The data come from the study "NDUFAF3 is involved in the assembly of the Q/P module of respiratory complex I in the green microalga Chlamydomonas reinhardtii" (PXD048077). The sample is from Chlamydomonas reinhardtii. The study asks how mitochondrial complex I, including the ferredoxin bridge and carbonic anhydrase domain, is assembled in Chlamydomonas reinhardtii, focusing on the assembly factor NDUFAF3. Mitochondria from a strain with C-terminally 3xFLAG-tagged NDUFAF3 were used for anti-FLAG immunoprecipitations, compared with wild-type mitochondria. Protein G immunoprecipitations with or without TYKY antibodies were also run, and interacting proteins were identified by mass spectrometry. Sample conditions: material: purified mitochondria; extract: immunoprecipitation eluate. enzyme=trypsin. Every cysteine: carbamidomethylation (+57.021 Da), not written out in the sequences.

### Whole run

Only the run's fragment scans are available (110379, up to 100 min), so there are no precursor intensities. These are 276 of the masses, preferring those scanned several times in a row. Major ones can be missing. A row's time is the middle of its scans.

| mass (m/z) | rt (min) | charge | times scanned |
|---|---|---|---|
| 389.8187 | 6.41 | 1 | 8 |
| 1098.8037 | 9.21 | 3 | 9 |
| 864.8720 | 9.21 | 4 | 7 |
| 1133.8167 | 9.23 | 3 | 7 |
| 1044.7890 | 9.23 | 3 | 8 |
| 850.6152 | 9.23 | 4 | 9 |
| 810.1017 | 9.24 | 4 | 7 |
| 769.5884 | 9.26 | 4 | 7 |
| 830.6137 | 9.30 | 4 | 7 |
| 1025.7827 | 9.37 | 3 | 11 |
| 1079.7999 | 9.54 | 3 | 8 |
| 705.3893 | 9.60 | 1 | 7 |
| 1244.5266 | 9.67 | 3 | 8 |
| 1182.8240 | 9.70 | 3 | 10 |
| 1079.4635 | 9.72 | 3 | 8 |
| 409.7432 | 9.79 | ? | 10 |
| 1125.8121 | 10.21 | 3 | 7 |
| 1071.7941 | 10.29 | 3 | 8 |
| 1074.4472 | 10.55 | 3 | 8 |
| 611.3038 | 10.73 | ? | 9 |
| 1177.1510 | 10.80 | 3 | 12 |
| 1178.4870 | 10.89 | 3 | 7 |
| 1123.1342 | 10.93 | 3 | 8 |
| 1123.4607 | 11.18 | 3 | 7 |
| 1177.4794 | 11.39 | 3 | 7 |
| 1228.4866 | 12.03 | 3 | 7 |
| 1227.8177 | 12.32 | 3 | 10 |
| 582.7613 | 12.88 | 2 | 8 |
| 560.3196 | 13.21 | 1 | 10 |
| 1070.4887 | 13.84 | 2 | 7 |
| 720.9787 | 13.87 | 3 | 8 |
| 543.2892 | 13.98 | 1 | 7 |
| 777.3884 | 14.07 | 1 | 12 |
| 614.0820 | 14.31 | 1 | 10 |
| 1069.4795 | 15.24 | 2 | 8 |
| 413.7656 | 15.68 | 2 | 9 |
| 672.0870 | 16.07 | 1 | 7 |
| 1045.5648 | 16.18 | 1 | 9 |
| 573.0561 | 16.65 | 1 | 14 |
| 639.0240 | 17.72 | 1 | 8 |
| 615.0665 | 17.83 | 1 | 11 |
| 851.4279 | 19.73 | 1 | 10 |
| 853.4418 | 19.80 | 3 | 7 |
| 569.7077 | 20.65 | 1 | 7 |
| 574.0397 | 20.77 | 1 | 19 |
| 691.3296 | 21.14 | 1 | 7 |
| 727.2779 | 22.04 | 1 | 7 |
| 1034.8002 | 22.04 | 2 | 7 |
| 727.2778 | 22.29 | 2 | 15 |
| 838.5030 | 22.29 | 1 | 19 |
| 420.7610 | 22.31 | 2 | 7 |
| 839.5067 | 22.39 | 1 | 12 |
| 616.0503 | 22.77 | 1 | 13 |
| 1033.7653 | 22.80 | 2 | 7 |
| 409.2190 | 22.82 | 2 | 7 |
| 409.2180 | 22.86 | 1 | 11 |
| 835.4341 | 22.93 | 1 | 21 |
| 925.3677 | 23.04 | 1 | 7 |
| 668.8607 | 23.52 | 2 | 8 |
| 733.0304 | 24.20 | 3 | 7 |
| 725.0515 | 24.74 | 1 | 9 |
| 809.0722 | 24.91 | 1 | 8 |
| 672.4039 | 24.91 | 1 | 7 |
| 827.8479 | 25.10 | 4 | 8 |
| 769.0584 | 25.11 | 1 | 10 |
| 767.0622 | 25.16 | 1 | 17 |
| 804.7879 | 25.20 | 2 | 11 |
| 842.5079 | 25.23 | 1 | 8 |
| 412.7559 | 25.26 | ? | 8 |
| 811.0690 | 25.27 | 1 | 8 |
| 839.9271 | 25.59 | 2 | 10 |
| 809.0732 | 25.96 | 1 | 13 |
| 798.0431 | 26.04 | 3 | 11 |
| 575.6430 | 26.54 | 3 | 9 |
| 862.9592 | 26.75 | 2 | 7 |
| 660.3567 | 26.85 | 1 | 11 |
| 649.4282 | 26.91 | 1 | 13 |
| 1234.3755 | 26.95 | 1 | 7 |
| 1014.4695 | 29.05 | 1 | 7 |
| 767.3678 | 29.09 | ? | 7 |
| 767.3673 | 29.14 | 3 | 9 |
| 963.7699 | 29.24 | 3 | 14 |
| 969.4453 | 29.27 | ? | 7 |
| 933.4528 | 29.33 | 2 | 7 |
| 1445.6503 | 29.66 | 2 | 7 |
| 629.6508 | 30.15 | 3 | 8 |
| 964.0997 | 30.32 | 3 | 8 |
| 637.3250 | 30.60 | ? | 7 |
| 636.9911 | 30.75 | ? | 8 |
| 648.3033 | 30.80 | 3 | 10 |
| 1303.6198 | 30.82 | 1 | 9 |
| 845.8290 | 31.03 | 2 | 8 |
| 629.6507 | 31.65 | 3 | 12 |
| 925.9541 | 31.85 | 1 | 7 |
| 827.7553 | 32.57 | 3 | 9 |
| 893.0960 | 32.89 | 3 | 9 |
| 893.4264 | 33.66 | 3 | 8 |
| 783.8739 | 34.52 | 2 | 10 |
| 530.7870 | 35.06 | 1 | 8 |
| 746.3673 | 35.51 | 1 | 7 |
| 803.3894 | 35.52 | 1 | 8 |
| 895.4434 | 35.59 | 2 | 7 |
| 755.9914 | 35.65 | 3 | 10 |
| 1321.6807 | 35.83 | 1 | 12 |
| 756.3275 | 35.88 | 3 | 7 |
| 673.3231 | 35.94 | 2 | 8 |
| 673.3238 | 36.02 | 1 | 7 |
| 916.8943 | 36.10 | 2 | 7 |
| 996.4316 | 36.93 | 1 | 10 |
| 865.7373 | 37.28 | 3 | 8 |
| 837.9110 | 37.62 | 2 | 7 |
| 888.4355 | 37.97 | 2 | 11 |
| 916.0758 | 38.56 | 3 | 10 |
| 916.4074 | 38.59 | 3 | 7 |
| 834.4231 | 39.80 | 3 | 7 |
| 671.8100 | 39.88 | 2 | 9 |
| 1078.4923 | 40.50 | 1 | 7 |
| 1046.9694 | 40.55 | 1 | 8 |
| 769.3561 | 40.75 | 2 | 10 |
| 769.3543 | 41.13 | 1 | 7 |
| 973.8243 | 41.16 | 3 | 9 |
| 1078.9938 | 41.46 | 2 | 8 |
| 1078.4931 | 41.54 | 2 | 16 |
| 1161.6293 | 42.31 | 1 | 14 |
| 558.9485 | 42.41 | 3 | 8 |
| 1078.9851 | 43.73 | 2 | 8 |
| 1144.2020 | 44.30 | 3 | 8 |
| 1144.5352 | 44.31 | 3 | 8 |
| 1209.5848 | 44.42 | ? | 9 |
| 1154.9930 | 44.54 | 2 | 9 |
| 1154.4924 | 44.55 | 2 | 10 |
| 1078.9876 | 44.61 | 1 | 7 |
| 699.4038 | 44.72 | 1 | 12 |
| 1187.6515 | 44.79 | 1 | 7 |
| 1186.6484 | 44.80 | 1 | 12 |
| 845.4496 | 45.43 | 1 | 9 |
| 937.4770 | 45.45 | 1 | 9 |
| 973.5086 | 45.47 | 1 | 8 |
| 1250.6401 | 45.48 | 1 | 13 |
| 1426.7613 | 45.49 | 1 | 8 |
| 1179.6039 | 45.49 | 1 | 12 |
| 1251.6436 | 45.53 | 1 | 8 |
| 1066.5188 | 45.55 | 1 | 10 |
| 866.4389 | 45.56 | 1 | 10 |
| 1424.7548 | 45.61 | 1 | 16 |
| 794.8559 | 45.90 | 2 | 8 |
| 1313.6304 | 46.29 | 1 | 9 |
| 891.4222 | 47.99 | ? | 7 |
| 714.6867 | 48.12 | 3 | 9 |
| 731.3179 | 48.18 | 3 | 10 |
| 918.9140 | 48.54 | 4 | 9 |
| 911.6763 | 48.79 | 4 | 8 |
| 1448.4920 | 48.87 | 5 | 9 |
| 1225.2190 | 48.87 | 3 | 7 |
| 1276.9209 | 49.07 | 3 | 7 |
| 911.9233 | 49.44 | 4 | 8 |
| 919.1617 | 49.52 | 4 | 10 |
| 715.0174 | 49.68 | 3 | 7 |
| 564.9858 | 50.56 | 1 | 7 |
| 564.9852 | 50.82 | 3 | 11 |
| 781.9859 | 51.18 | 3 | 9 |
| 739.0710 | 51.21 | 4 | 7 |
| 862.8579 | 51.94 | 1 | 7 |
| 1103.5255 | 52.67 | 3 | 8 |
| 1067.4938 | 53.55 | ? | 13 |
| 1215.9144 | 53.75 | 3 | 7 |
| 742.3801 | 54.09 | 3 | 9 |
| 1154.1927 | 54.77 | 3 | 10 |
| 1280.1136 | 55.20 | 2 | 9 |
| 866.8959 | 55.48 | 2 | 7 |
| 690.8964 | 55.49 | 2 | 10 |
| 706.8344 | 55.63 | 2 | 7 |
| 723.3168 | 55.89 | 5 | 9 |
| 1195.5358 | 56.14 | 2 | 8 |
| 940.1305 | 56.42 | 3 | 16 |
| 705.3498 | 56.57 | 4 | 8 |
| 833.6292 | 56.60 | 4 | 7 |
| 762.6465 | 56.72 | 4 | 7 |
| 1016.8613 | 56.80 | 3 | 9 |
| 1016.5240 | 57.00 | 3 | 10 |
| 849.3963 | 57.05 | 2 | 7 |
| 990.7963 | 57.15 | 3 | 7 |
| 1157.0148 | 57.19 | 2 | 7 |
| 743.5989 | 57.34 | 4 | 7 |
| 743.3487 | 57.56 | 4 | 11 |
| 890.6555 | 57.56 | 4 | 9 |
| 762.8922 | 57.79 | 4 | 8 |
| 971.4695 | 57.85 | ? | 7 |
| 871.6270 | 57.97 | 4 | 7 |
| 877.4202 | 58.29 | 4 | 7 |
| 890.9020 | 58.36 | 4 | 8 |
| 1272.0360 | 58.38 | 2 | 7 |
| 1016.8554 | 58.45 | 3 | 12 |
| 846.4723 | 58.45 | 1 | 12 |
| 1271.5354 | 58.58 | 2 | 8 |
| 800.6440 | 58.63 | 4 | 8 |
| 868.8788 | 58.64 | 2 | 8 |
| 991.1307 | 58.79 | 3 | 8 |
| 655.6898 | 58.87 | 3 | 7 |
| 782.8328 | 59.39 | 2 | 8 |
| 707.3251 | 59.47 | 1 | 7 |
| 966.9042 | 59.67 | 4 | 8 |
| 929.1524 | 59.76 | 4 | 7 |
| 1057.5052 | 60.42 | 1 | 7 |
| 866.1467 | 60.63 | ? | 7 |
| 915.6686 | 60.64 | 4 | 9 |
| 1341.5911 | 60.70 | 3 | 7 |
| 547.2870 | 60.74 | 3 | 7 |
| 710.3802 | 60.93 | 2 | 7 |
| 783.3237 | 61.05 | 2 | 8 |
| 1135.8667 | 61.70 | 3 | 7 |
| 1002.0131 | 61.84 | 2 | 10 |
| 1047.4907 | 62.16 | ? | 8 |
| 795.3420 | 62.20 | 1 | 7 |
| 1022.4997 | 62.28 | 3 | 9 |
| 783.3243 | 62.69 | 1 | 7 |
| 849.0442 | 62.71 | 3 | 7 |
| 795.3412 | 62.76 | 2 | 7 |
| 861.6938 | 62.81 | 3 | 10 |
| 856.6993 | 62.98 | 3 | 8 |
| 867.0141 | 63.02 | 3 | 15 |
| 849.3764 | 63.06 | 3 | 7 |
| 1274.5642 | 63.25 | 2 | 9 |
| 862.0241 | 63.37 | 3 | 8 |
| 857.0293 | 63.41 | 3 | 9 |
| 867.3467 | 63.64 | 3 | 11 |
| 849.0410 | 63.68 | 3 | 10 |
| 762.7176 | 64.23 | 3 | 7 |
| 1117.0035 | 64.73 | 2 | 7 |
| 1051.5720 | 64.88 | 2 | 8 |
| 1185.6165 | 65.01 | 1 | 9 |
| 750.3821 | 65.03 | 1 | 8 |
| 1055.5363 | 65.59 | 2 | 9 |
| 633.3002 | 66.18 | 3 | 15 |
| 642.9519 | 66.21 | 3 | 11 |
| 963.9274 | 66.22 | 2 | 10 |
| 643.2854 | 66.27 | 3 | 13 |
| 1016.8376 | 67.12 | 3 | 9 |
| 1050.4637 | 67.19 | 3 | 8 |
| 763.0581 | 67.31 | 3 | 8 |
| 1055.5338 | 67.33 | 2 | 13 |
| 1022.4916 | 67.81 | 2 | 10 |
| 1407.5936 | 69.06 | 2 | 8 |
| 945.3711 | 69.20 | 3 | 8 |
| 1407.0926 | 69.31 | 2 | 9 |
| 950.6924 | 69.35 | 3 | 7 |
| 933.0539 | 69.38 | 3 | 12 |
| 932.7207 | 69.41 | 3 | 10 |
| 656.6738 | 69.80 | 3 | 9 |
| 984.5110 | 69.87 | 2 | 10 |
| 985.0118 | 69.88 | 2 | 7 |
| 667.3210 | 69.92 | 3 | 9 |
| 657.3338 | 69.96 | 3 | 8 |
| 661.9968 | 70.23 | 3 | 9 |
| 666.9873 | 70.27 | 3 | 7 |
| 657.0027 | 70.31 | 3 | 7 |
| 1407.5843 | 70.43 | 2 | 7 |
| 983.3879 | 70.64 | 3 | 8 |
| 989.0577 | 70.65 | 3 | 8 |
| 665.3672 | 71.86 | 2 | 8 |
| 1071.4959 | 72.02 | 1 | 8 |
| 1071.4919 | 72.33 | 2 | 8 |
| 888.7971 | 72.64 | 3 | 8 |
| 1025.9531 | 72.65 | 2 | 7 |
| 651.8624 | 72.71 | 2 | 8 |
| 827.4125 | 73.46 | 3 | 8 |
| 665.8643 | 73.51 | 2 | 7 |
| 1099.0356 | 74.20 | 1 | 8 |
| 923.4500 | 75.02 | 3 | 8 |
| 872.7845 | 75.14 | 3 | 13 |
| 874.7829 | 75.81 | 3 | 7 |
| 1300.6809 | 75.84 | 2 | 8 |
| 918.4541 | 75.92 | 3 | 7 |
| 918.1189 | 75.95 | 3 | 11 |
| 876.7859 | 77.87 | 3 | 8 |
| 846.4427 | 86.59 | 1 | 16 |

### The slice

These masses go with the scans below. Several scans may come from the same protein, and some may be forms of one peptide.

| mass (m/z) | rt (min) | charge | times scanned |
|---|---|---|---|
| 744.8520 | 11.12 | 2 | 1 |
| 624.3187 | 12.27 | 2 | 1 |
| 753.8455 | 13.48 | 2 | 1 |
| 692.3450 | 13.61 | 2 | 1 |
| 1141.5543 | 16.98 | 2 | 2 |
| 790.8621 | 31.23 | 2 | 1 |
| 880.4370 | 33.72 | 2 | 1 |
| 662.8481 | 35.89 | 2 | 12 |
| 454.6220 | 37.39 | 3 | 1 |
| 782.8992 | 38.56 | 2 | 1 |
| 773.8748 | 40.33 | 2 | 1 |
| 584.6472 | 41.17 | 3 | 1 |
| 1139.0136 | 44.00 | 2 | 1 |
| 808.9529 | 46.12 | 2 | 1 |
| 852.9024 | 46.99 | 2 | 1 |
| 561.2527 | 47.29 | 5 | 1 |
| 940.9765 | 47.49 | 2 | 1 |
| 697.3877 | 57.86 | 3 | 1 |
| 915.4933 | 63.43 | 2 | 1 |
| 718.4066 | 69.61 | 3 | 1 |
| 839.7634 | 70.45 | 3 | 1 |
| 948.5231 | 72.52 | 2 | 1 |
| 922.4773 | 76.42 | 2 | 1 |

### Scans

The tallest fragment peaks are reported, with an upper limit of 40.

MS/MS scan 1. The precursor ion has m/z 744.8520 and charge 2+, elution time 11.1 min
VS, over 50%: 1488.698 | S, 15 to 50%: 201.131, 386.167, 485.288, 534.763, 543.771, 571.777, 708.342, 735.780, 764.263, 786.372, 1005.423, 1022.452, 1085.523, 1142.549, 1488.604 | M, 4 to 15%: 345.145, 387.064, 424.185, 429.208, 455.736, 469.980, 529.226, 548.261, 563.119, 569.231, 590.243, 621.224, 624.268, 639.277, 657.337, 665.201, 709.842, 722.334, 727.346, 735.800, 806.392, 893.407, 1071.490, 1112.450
Fragment ions: {"b5-H2O": 386.167, "y5": 485.288, "y12²⁺": 571.777, "y7": 657.337, "y8": 786.372, "y11": 1085.523, "y12": 1142.549, "parent": 1488.698}
Proposed peptide: ASSTGPTTEGDGPGVR (prob. 0.90)

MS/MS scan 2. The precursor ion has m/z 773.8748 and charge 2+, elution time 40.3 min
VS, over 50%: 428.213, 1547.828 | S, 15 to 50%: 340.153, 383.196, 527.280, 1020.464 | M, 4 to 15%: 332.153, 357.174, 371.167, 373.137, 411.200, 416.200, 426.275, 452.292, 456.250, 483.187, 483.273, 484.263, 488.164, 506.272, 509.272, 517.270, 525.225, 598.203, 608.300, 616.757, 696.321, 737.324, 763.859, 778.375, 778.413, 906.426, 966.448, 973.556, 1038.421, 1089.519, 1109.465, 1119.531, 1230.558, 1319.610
Fragment ions: {"b3-NH3": 340.153, "b3": 357.174, "NEE internal": 373.137, "b4": 428.213, "b5-H2O": 509.272, "b5": 527.280, "y7": 906.426, "y8": 1020.464, "y9": 1119.531, "y11": 1319.610}
Proposed peptide: LNEAVNEEWLSDK (prob. 0.90)

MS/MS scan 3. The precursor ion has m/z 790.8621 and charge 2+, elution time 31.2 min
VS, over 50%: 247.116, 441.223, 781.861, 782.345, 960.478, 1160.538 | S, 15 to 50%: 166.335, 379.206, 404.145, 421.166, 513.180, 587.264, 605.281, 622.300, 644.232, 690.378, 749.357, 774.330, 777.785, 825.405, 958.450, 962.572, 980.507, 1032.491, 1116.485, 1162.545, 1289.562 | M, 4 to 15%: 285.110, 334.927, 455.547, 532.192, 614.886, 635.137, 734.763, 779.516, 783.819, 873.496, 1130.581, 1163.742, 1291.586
Fragment ions: {"b3-NH3": 404.145, "b3": 421.166, "y3": 441.223, "y4-NH3": 587.264, "b7-NH3": 774.330, "parent-H2O²⁺": 781.861, "parent-NH3²⁺": 782.345, "y7": 960.478, "y9": 1160.538}
Proposed peptide: QYEEAGIWYEHR (prob. 0.75) or anything else (prob. 0.25)

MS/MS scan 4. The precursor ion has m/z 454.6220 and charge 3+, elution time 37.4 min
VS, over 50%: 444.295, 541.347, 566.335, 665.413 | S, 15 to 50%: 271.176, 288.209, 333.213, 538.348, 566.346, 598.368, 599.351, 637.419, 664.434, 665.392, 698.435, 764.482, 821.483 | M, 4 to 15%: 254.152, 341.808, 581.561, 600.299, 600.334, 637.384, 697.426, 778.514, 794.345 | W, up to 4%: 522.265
Fragment ions: {"VGP internal": 254.152, "y5²⁺": 271.176, "b7²⁺": 333.213, "y4": 444.295, "a6": 538.348, "y5": 541.347, "b6": 566.346, "y6": 598.368, "y13-NH3²⁺": 637.384, "a7": 637.419, "b7": 665.413, "y7": 697.426, "b8": 764.482, "b9": 821.483}
Proposed peptide: AARPAVVVGPGVLR (prob. 0.90)

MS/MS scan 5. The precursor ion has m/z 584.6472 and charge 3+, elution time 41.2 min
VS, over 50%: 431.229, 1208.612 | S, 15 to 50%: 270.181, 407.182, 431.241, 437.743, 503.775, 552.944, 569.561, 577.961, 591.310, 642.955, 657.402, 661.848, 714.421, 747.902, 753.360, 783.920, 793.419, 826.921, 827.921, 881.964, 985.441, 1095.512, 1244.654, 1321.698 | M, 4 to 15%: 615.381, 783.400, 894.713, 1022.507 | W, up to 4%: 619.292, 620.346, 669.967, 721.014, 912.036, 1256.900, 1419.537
Fragment ions: {"y3": 431.241, "y5": 657.402, "y6": 714.421, "y13²⁺": 747.902, "y14²⁺": 783.400, "y15²⁺": 826.921, "b11": 1095.512, "b12": 1208.612, "y11": 1244.654, "b13": 1321.698}
Proposed peptide: VSAIHAGLECGILQQR (prob. 0.99)

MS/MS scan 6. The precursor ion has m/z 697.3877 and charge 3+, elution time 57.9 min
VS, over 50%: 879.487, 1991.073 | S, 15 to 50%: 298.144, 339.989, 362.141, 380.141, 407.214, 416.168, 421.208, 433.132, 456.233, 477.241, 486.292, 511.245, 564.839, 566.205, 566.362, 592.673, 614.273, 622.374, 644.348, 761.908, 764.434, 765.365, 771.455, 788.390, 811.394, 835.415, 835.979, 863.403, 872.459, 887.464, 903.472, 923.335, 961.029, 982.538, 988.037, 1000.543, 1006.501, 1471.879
Fragment ions: {"b4": 421.208, "y10²⁺": 564.839, "y9-H2O": 982.538, "y9": 1000.543, "y18": 1991.073}
Proposed peptide: VAYSEADLLKPAAIRDMVK (prob. 0.60) or anything else (prob. 0.40)

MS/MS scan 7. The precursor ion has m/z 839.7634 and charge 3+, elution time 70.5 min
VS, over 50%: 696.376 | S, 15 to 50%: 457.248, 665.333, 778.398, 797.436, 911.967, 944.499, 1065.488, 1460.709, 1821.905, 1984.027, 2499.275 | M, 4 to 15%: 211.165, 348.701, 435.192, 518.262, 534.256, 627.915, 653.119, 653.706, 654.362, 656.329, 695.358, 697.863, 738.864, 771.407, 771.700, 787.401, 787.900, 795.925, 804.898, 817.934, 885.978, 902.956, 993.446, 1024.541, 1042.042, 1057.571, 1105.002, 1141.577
Fragment ions: {"b4": 435.192, "y5": 457.248, "b5": 534.256, "b13-H2O²⁺": 656.329, "b13²⁺": 665.333, "y8": 696.376, "y15-NH3²⁺": 771.407, "b15-H2O²⁺": 778.398, "b15²⁺": 787.401, "b15²⁺ 13C": 787.900, "y9": 797.436, "b17-NH3²⁺": 902.956, "y10": 944.499, "y21²⁺": 1042.042, "y11": 1057.571, "b14": 1460.709, "b17": 1821.905, "y20": 1984.027}
Proposed peptide: ATDFVVDGPGKLEMIFTPAAGGAPR (prob. 0.90)

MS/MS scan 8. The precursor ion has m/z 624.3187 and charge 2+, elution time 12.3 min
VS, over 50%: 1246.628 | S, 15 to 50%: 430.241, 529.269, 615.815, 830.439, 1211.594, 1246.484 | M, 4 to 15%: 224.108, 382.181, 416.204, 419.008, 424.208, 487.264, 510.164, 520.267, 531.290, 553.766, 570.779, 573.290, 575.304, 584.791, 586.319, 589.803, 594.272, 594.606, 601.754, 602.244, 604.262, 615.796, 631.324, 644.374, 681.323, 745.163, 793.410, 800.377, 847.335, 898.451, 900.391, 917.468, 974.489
Fragment ions: {"y4": 430.241, "y11-H2O²⁺": 529.269, "y5": 531.290, "b7": 604.262, "parent-NH3²⁺": 615.796, "y6": 644.374, "b9-H2O": 800.377, "y8": 830.439, "y9": 917.468, "y10": 974.489}
Proposed peptide: ATTGSGELTPGTR (prob. 0.99)

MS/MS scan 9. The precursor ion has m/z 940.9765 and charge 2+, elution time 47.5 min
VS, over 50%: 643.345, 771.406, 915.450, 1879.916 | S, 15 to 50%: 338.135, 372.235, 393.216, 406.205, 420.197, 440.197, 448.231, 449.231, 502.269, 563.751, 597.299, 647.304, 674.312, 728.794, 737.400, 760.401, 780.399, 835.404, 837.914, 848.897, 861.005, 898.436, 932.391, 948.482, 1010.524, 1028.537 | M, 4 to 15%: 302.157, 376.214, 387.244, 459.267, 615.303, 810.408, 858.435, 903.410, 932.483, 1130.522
Fragment ions: {"b3": 302.157, "SYS internal": 338.135, "y10-H2O²⁺": 449.231, "b5": 502.269, "y6": 643.345, "y8": 771.406, "b8-H2O": 835.404, "y9": 858.435, "y10-NH3": 898.436, "y10": 915.450, "b9-H2O": 948.482, "y11-H2O": 1010.524, "y11": 1028.537}
Proposed peptide: VAMLSYSTLGSGAGPDVQK (prob. 0.90)

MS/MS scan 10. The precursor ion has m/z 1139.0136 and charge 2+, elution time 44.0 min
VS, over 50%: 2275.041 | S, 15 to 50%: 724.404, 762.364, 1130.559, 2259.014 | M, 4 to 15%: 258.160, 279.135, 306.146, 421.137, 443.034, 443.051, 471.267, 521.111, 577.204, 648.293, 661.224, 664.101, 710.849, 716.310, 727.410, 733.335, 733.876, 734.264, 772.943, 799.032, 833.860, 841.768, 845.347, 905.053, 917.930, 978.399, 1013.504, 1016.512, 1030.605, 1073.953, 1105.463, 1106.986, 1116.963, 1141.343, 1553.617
Fragment ions: {"y4": 471.267, "b6-NH3": 716.310, "y7": 724.404, "b6": 733.335, "b7-NH3": 845.347, "y10": 1013.504, "b10": 1105.463}
Proposed peptide: VGFEWNEDGAGTN(deam)SSPGVQPAR at M+1 (prob. 0.55) or anything else (prob. 0.45)

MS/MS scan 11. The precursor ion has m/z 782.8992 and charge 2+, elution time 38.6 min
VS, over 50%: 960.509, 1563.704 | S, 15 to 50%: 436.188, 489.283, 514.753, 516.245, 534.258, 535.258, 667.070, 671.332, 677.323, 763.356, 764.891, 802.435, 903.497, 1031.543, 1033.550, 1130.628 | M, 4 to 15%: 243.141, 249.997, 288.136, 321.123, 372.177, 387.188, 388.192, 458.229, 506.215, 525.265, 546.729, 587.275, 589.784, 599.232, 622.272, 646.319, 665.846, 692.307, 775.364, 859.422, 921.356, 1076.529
Fragment ions: {"b3-H2O": 288.136, "ASEV internal": 387.188, "y5": 489.283, "b5-H2O": 516.245, "b5": 534.258, "b6-H2O": 587.275, "b8": 763.356, "y8": 802.435, "y9": 903.497, "y10": 960.509, "y11": 1031.543, "b11": 1076.529, "y12": 1130.628}
Proposed peptide: FASEVAGTAELGVTGR (prob. 0.90)

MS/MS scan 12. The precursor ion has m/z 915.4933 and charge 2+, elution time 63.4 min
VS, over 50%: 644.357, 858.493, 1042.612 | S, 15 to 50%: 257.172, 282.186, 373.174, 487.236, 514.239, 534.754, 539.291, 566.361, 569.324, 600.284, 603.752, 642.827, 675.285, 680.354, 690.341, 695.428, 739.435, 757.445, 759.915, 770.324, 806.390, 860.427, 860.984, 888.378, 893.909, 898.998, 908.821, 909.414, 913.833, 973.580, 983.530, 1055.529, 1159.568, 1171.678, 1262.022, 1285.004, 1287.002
Fragment ions: {"TAEA internal": 373.174, "b5": 487.236, "y6": 644.357, "y7-H2O": 739.435, "y7": 757.445, "y8": 858.493, "y10": 1042.612, "b11-H2O": 1055.529, "y11": 1171.678}
Proposed peptide: AIAACTAEALTLPLDTAK (prob. 0.85) or anything else (prob. 0.15)

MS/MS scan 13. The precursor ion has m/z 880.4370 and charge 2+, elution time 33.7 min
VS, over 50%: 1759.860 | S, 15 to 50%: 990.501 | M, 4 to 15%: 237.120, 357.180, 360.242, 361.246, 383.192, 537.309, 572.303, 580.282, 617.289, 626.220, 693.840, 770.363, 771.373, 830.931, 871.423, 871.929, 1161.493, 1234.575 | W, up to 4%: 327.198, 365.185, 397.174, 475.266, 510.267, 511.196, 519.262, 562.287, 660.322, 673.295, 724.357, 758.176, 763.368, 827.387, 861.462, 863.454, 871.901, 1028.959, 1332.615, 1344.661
Fragment ions: {"b3": 357.180, "y3": 360.242, "y4": 475.266, "y5": 562.287, "y10²⁺": 617.289, "y12-NH3²⁺": 693.840, "b7": 770.363, "y7": 861.462, "parent-H2O²⁺": 871.423, "parent-NH3²⁺": 871.929, "y8": 990.501, "parent": 1759.860}
Proposed peptide: LNEAVNEEWLSDKGR (prob. 0.99)

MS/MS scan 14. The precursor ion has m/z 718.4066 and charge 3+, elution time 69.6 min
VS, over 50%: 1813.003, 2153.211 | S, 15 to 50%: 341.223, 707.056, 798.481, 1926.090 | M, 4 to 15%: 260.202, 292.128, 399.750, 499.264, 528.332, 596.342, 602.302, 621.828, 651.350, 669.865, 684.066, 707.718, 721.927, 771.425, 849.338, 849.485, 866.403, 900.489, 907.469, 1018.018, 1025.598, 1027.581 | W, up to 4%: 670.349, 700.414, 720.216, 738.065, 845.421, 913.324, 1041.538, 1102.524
Fragment ions: nothing assigned
Proposed peptide: no reliable match

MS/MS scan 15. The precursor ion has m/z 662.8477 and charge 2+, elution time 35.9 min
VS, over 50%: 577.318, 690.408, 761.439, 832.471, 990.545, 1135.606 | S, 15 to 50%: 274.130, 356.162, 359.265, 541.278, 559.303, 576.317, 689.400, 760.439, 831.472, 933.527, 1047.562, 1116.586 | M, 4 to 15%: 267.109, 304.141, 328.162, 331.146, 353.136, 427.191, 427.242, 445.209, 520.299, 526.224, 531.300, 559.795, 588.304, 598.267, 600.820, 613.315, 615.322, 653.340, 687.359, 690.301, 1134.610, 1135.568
Fragment ions: nothing assigned
Proposed peptide: no confident match
Part of the spectrum fits: STSGGTAALGCLVK/2 at m/z 661.34, with y3 359.265, y5 576.317, y6 689.400, y7 760.439, y8 831.472

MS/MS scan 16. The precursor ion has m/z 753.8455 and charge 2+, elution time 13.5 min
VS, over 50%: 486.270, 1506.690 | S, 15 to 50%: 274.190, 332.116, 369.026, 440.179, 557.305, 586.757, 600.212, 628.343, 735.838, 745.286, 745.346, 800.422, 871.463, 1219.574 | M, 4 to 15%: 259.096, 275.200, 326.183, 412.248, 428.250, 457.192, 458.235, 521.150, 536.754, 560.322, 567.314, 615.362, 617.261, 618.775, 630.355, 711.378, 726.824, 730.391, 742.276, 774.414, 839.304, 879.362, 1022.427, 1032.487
Fragment ions: {"y2": 274.190, "y4": 486.270, "y5": 557.305, "y6": 628.343, "y7-H2O": 711.378, "parent-NH3²⁺": 745.346, "y8": 800.422, "y9": 871.463, "b9": 879.362, "y12": 1219.574, "parent": 1506.690}
Proposed peptide: TGESTCAATAAPDVR (prob. 0.99)

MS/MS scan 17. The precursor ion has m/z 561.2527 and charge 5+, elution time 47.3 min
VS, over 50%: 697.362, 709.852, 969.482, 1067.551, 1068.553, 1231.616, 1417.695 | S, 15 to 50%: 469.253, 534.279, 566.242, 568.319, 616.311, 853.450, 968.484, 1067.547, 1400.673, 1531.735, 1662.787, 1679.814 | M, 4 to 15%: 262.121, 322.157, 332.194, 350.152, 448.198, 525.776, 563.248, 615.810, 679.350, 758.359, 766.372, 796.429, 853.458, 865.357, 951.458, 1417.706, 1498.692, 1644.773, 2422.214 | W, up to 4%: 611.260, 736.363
Fragment ions: {"y4": 448.198}
Proposed peptide: QRGAPAQELMMGPDAAN(deam)GGGGGGGGTGDDAK at M+1 (prob. 0.30) or anything else (prob. 0.70)

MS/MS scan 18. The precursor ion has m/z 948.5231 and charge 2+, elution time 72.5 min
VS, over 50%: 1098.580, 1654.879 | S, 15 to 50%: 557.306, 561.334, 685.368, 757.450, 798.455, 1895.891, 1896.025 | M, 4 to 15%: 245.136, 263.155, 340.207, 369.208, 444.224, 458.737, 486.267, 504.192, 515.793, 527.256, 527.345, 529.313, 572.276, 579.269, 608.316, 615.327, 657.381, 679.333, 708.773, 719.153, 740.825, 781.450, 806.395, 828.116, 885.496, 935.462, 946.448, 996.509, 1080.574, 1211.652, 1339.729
Fragment ions: {"PFAGA internal": 444.224, "b5": 486.267, "a6": 529.313, "b6": 557.306, "y5": 561.334, "b8": 685.368, "y7": 757.450, "b9": 798.455, "y10-H2O": 1080.574, "y10": 1098.580, "y11": 1211.652, "y13": 1339.729, "y16": 1654.879, "parent": 1896.025}
Proposed peptide: AGLPFAGALPEDPVLSSVR (prob. 0.90)

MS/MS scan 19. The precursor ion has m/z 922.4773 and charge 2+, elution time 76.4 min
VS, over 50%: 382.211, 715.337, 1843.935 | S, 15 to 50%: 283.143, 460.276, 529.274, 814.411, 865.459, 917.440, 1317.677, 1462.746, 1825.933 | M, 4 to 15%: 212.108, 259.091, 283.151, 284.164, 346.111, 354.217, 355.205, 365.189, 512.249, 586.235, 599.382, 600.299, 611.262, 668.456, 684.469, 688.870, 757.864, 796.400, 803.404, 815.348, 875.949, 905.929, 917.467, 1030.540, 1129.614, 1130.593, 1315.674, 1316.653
Fragment ions: {"EE internal": 259.091, "b3": 283.143, "a4": 354.217, "b4-NH3": 365.189, "b4": 382.211, "y4": 460.276, "b5-NH3": 512.249, "b5": 529.274, "b7": 715.337, "b8-H2O": 796.400, "y7": 803.404, "b8": 814.411, "y16²⁺": 865.459, "y8": 917.467, "y9": 1030.540, "y10": 1129.614, "y12": 1315.674, "y13": 1462.746}
Proposed peptide: NPAVFGEVLNDVEELAK (prob. 0.99)

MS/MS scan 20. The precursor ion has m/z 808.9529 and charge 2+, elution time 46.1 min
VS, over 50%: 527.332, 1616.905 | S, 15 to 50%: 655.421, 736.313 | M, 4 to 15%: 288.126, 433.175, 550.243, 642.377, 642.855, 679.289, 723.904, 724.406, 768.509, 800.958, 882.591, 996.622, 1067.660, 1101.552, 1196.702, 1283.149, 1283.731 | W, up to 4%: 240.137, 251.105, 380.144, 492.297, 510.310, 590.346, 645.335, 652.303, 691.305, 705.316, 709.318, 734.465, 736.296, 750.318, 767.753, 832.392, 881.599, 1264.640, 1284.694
Fragment ions: {"PAA internal": 240.137, "YS internal": 251.105, "YSE internal": 380.144, "y5-NH3": 510.310, "y5": 527.332, "b5": 550.243, "y11-NH3²⁺": 590.346, "y12²⁺": 642.377, "y6": 655.421, "y13²⁺": 723.904, "b7": 736.313, "y7": 768.509, "y8": 881.599, "y9": 996.622, "y10": 1067.660, "y11": 1196.702, "y12": 1283.731, "parent": 1616.905}
Proposed peptide: VAYSEADLLKPAAIR (prob. 0.99)

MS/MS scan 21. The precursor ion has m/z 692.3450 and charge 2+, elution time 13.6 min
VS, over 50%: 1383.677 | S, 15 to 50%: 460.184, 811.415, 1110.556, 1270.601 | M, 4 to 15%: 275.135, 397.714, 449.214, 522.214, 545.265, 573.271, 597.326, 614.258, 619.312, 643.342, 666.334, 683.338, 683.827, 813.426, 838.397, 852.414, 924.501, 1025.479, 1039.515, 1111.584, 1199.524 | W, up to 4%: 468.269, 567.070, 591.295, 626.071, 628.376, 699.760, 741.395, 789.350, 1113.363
Fragment ions: {"b4": 460.184, "y4": 468.269, "b5": 573.271, "y6-NH3": 666.334, "parent-H2O²⁺": 683.338, "parent-NH3²⁺": 683.827, "y7": 811.415, "y8": 924.501, "y9": 1039.515, "y10": 1110.556, "y11": 1270.601, "parent": 1383.677}
Proposed peptide: LCADIQSQHGVR (prob. 0.99)

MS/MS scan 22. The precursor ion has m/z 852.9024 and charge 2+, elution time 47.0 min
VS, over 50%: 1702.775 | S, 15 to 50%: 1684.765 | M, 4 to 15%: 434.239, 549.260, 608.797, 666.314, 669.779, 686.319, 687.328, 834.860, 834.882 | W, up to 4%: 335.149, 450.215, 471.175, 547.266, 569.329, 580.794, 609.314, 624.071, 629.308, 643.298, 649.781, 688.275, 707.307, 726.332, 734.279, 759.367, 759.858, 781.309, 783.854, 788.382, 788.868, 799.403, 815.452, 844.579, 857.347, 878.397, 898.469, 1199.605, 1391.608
Fragment ions: {"y4": 434.239, "y5": 549.260, "y11²⁺": 608.797, "y12²⁺": 666.314, "y6": 686.319, "y6 13C": 687.328, "y13²⁺": 759.367, "y7": 799.403, "y8": 898.469}
Proposed peptide: EGWN(deam)GFNVIHDTASR at M+1 (prob. 0.80) or EGWNGFN(deam)VIHDTASR at M+1 (prob. 0.10)

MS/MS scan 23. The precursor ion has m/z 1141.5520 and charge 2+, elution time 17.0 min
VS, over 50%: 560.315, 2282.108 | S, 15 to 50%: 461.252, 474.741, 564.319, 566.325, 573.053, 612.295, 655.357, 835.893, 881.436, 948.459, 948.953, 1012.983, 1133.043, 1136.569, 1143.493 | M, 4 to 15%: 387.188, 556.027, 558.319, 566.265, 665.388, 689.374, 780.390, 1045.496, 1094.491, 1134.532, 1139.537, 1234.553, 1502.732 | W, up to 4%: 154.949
Fragment ions: {"b4": 387.188, "b6": 612.295, "b8": 780.390, "y16²⁺": 835.893, "b9": 881.436, "y18²⁺": 948.459, "y18²⁺ 13C": 948.953, "y19²⁺": 1012.983, "y9": 1045.496, "parent-NH3²⁺": 1133.043, "b12": 1136.569, "y14": 1502.732}
Proposed peptide: SVAEPQPATPASTPGTETEQQR (prob. 0.90)

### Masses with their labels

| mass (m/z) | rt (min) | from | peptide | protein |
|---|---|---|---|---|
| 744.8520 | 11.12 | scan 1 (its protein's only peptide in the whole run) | ASSTGPTTEGDGPGVR | Uncharacterized protein (A8JCG7) (rests on one peptide) |
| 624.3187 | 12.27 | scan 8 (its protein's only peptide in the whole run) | ATTGSGELTPGTR | Mitochondrial carrier protein (A0A2K3DZB9) (rests on one peptide) |
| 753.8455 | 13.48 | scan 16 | TGESTCAATAAPDVR | Uncharacterized protein (A8HRH3) |
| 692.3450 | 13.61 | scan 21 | LCADIQSQHGVR | 3-oxoacyl-[acyl-carrier-protein] reductase (A8JDL8) |
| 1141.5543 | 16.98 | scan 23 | SVAEPQPATPASTPGTETEQQR | GCK domain-containing protein (A0A2K3DV93) |
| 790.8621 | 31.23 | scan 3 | QYEEAGIWYEHR (uncertain) | Isocitrate dehydrogenase [NADP] (A0A2K3DTT8), if the peptide is right |
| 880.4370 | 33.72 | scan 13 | LNEAVNEEWLSDKGR | Uncharacterized protein (A8IVJ7) |
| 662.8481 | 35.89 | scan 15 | unknown | - |
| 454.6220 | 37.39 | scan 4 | AARPAVVVGPGVLR | Uncharacterized protein (A8IVJ7) |
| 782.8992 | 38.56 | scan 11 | FASEVAGTAELGVTGR | Uncharacterized protein (A8IVJ7) |
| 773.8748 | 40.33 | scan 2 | LNEAVNEEWLSDK | Uncharacterized protein (A8IVJ7) |
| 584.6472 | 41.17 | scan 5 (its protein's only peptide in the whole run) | VSAIHAGLECGILQQR | Peptidase M20 dimerisation domain-containing protein (A0A2K3D1J2) (rests on one peptide) |
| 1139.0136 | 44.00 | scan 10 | VGFEWNEDGAGTN(deam)SSPGVQPAR at M+1 (uncertain) | SERPINF1 of Bos taurus, a contaminant, if the peptide is right |
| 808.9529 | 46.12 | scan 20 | VAYSEADLLKPAAIR | 3-oxoacyl-[acyl-carrier-protein] reductase (A8JDL8) |
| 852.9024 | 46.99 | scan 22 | EGWN(deam)GFNVIHDTASR at M+1 (uncertain) | Uncharacterized protein (A8IVJ7) |
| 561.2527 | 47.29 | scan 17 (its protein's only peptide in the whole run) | QRGAPAQELMMGPDAAN(deam)GGGGGGGGTGDDAK at M+1 (only a guess) | PAS domain-containing protein (A0A2K3DIY3), if the peptide is right (rests on one peptide) |
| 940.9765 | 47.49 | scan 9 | VAMLSYSTLGSGAGPDVQK | Phosphate acetyltransferase (A0A2K3CNT9) |
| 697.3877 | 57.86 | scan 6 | VAYSEADLLKPAAIRDMVK (uncertain) | 3-oxoacyl-[acyl-carrier-protein] reductase (A8JDL8), if the peptide is right |
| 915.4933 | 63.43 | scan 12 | AIAACTAEALTLPLDTAK | Uncharacterized protein (A8J1X0) |
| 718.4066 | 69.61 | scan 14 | unknown | - |
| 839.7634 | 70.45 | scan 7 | ATDFVVDGPGKLEMIFTPAAGGAPR | Isocitrate dehydrogenase [NADP] (A0A2K3DTT8) |
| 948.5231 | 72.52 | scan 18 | AGLPFAGALPEDPVLSSVR | Phosphate acetyltransferase (A0A2K3CNT9) |
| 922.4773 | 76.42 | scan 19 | NPAVFGEVLNDVEELAK | GCK domain-containing protein (A0A2K3DV93) |

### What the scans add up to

- Scans 2, 4, 11, 13 and 22: 5 peptides of Uncharacterized protein (CHLRE_12g535950v5, A8IVJ7). These scans cover residues 204-219, 296-310, 484-497 and 520-534 of its 733 residues.
- Scans 9 and 18: 2 peptides of Phosphate acetyltransferase (CHLRE_17g699000v5, A0A2K3CNT9). These scans cover residues 260-278 and 673-691 of its 816 residues.
- Scans 19 and 23: 2 peptides of GCK domain-containing protein (CHLRE_03g144827v5, A0A2K3DV93). These scans cover residues 10-31 and 93-109 of its 123 residues.
- Scans 20 and 21: 2 peptides of 3-oxoacyl-[acyl-carrier-protein] reductase (CHLRE_12g495850v5, A8JDL8). These scans cover residues 51-77 of its 266 residues. Scan 6 may belong here too.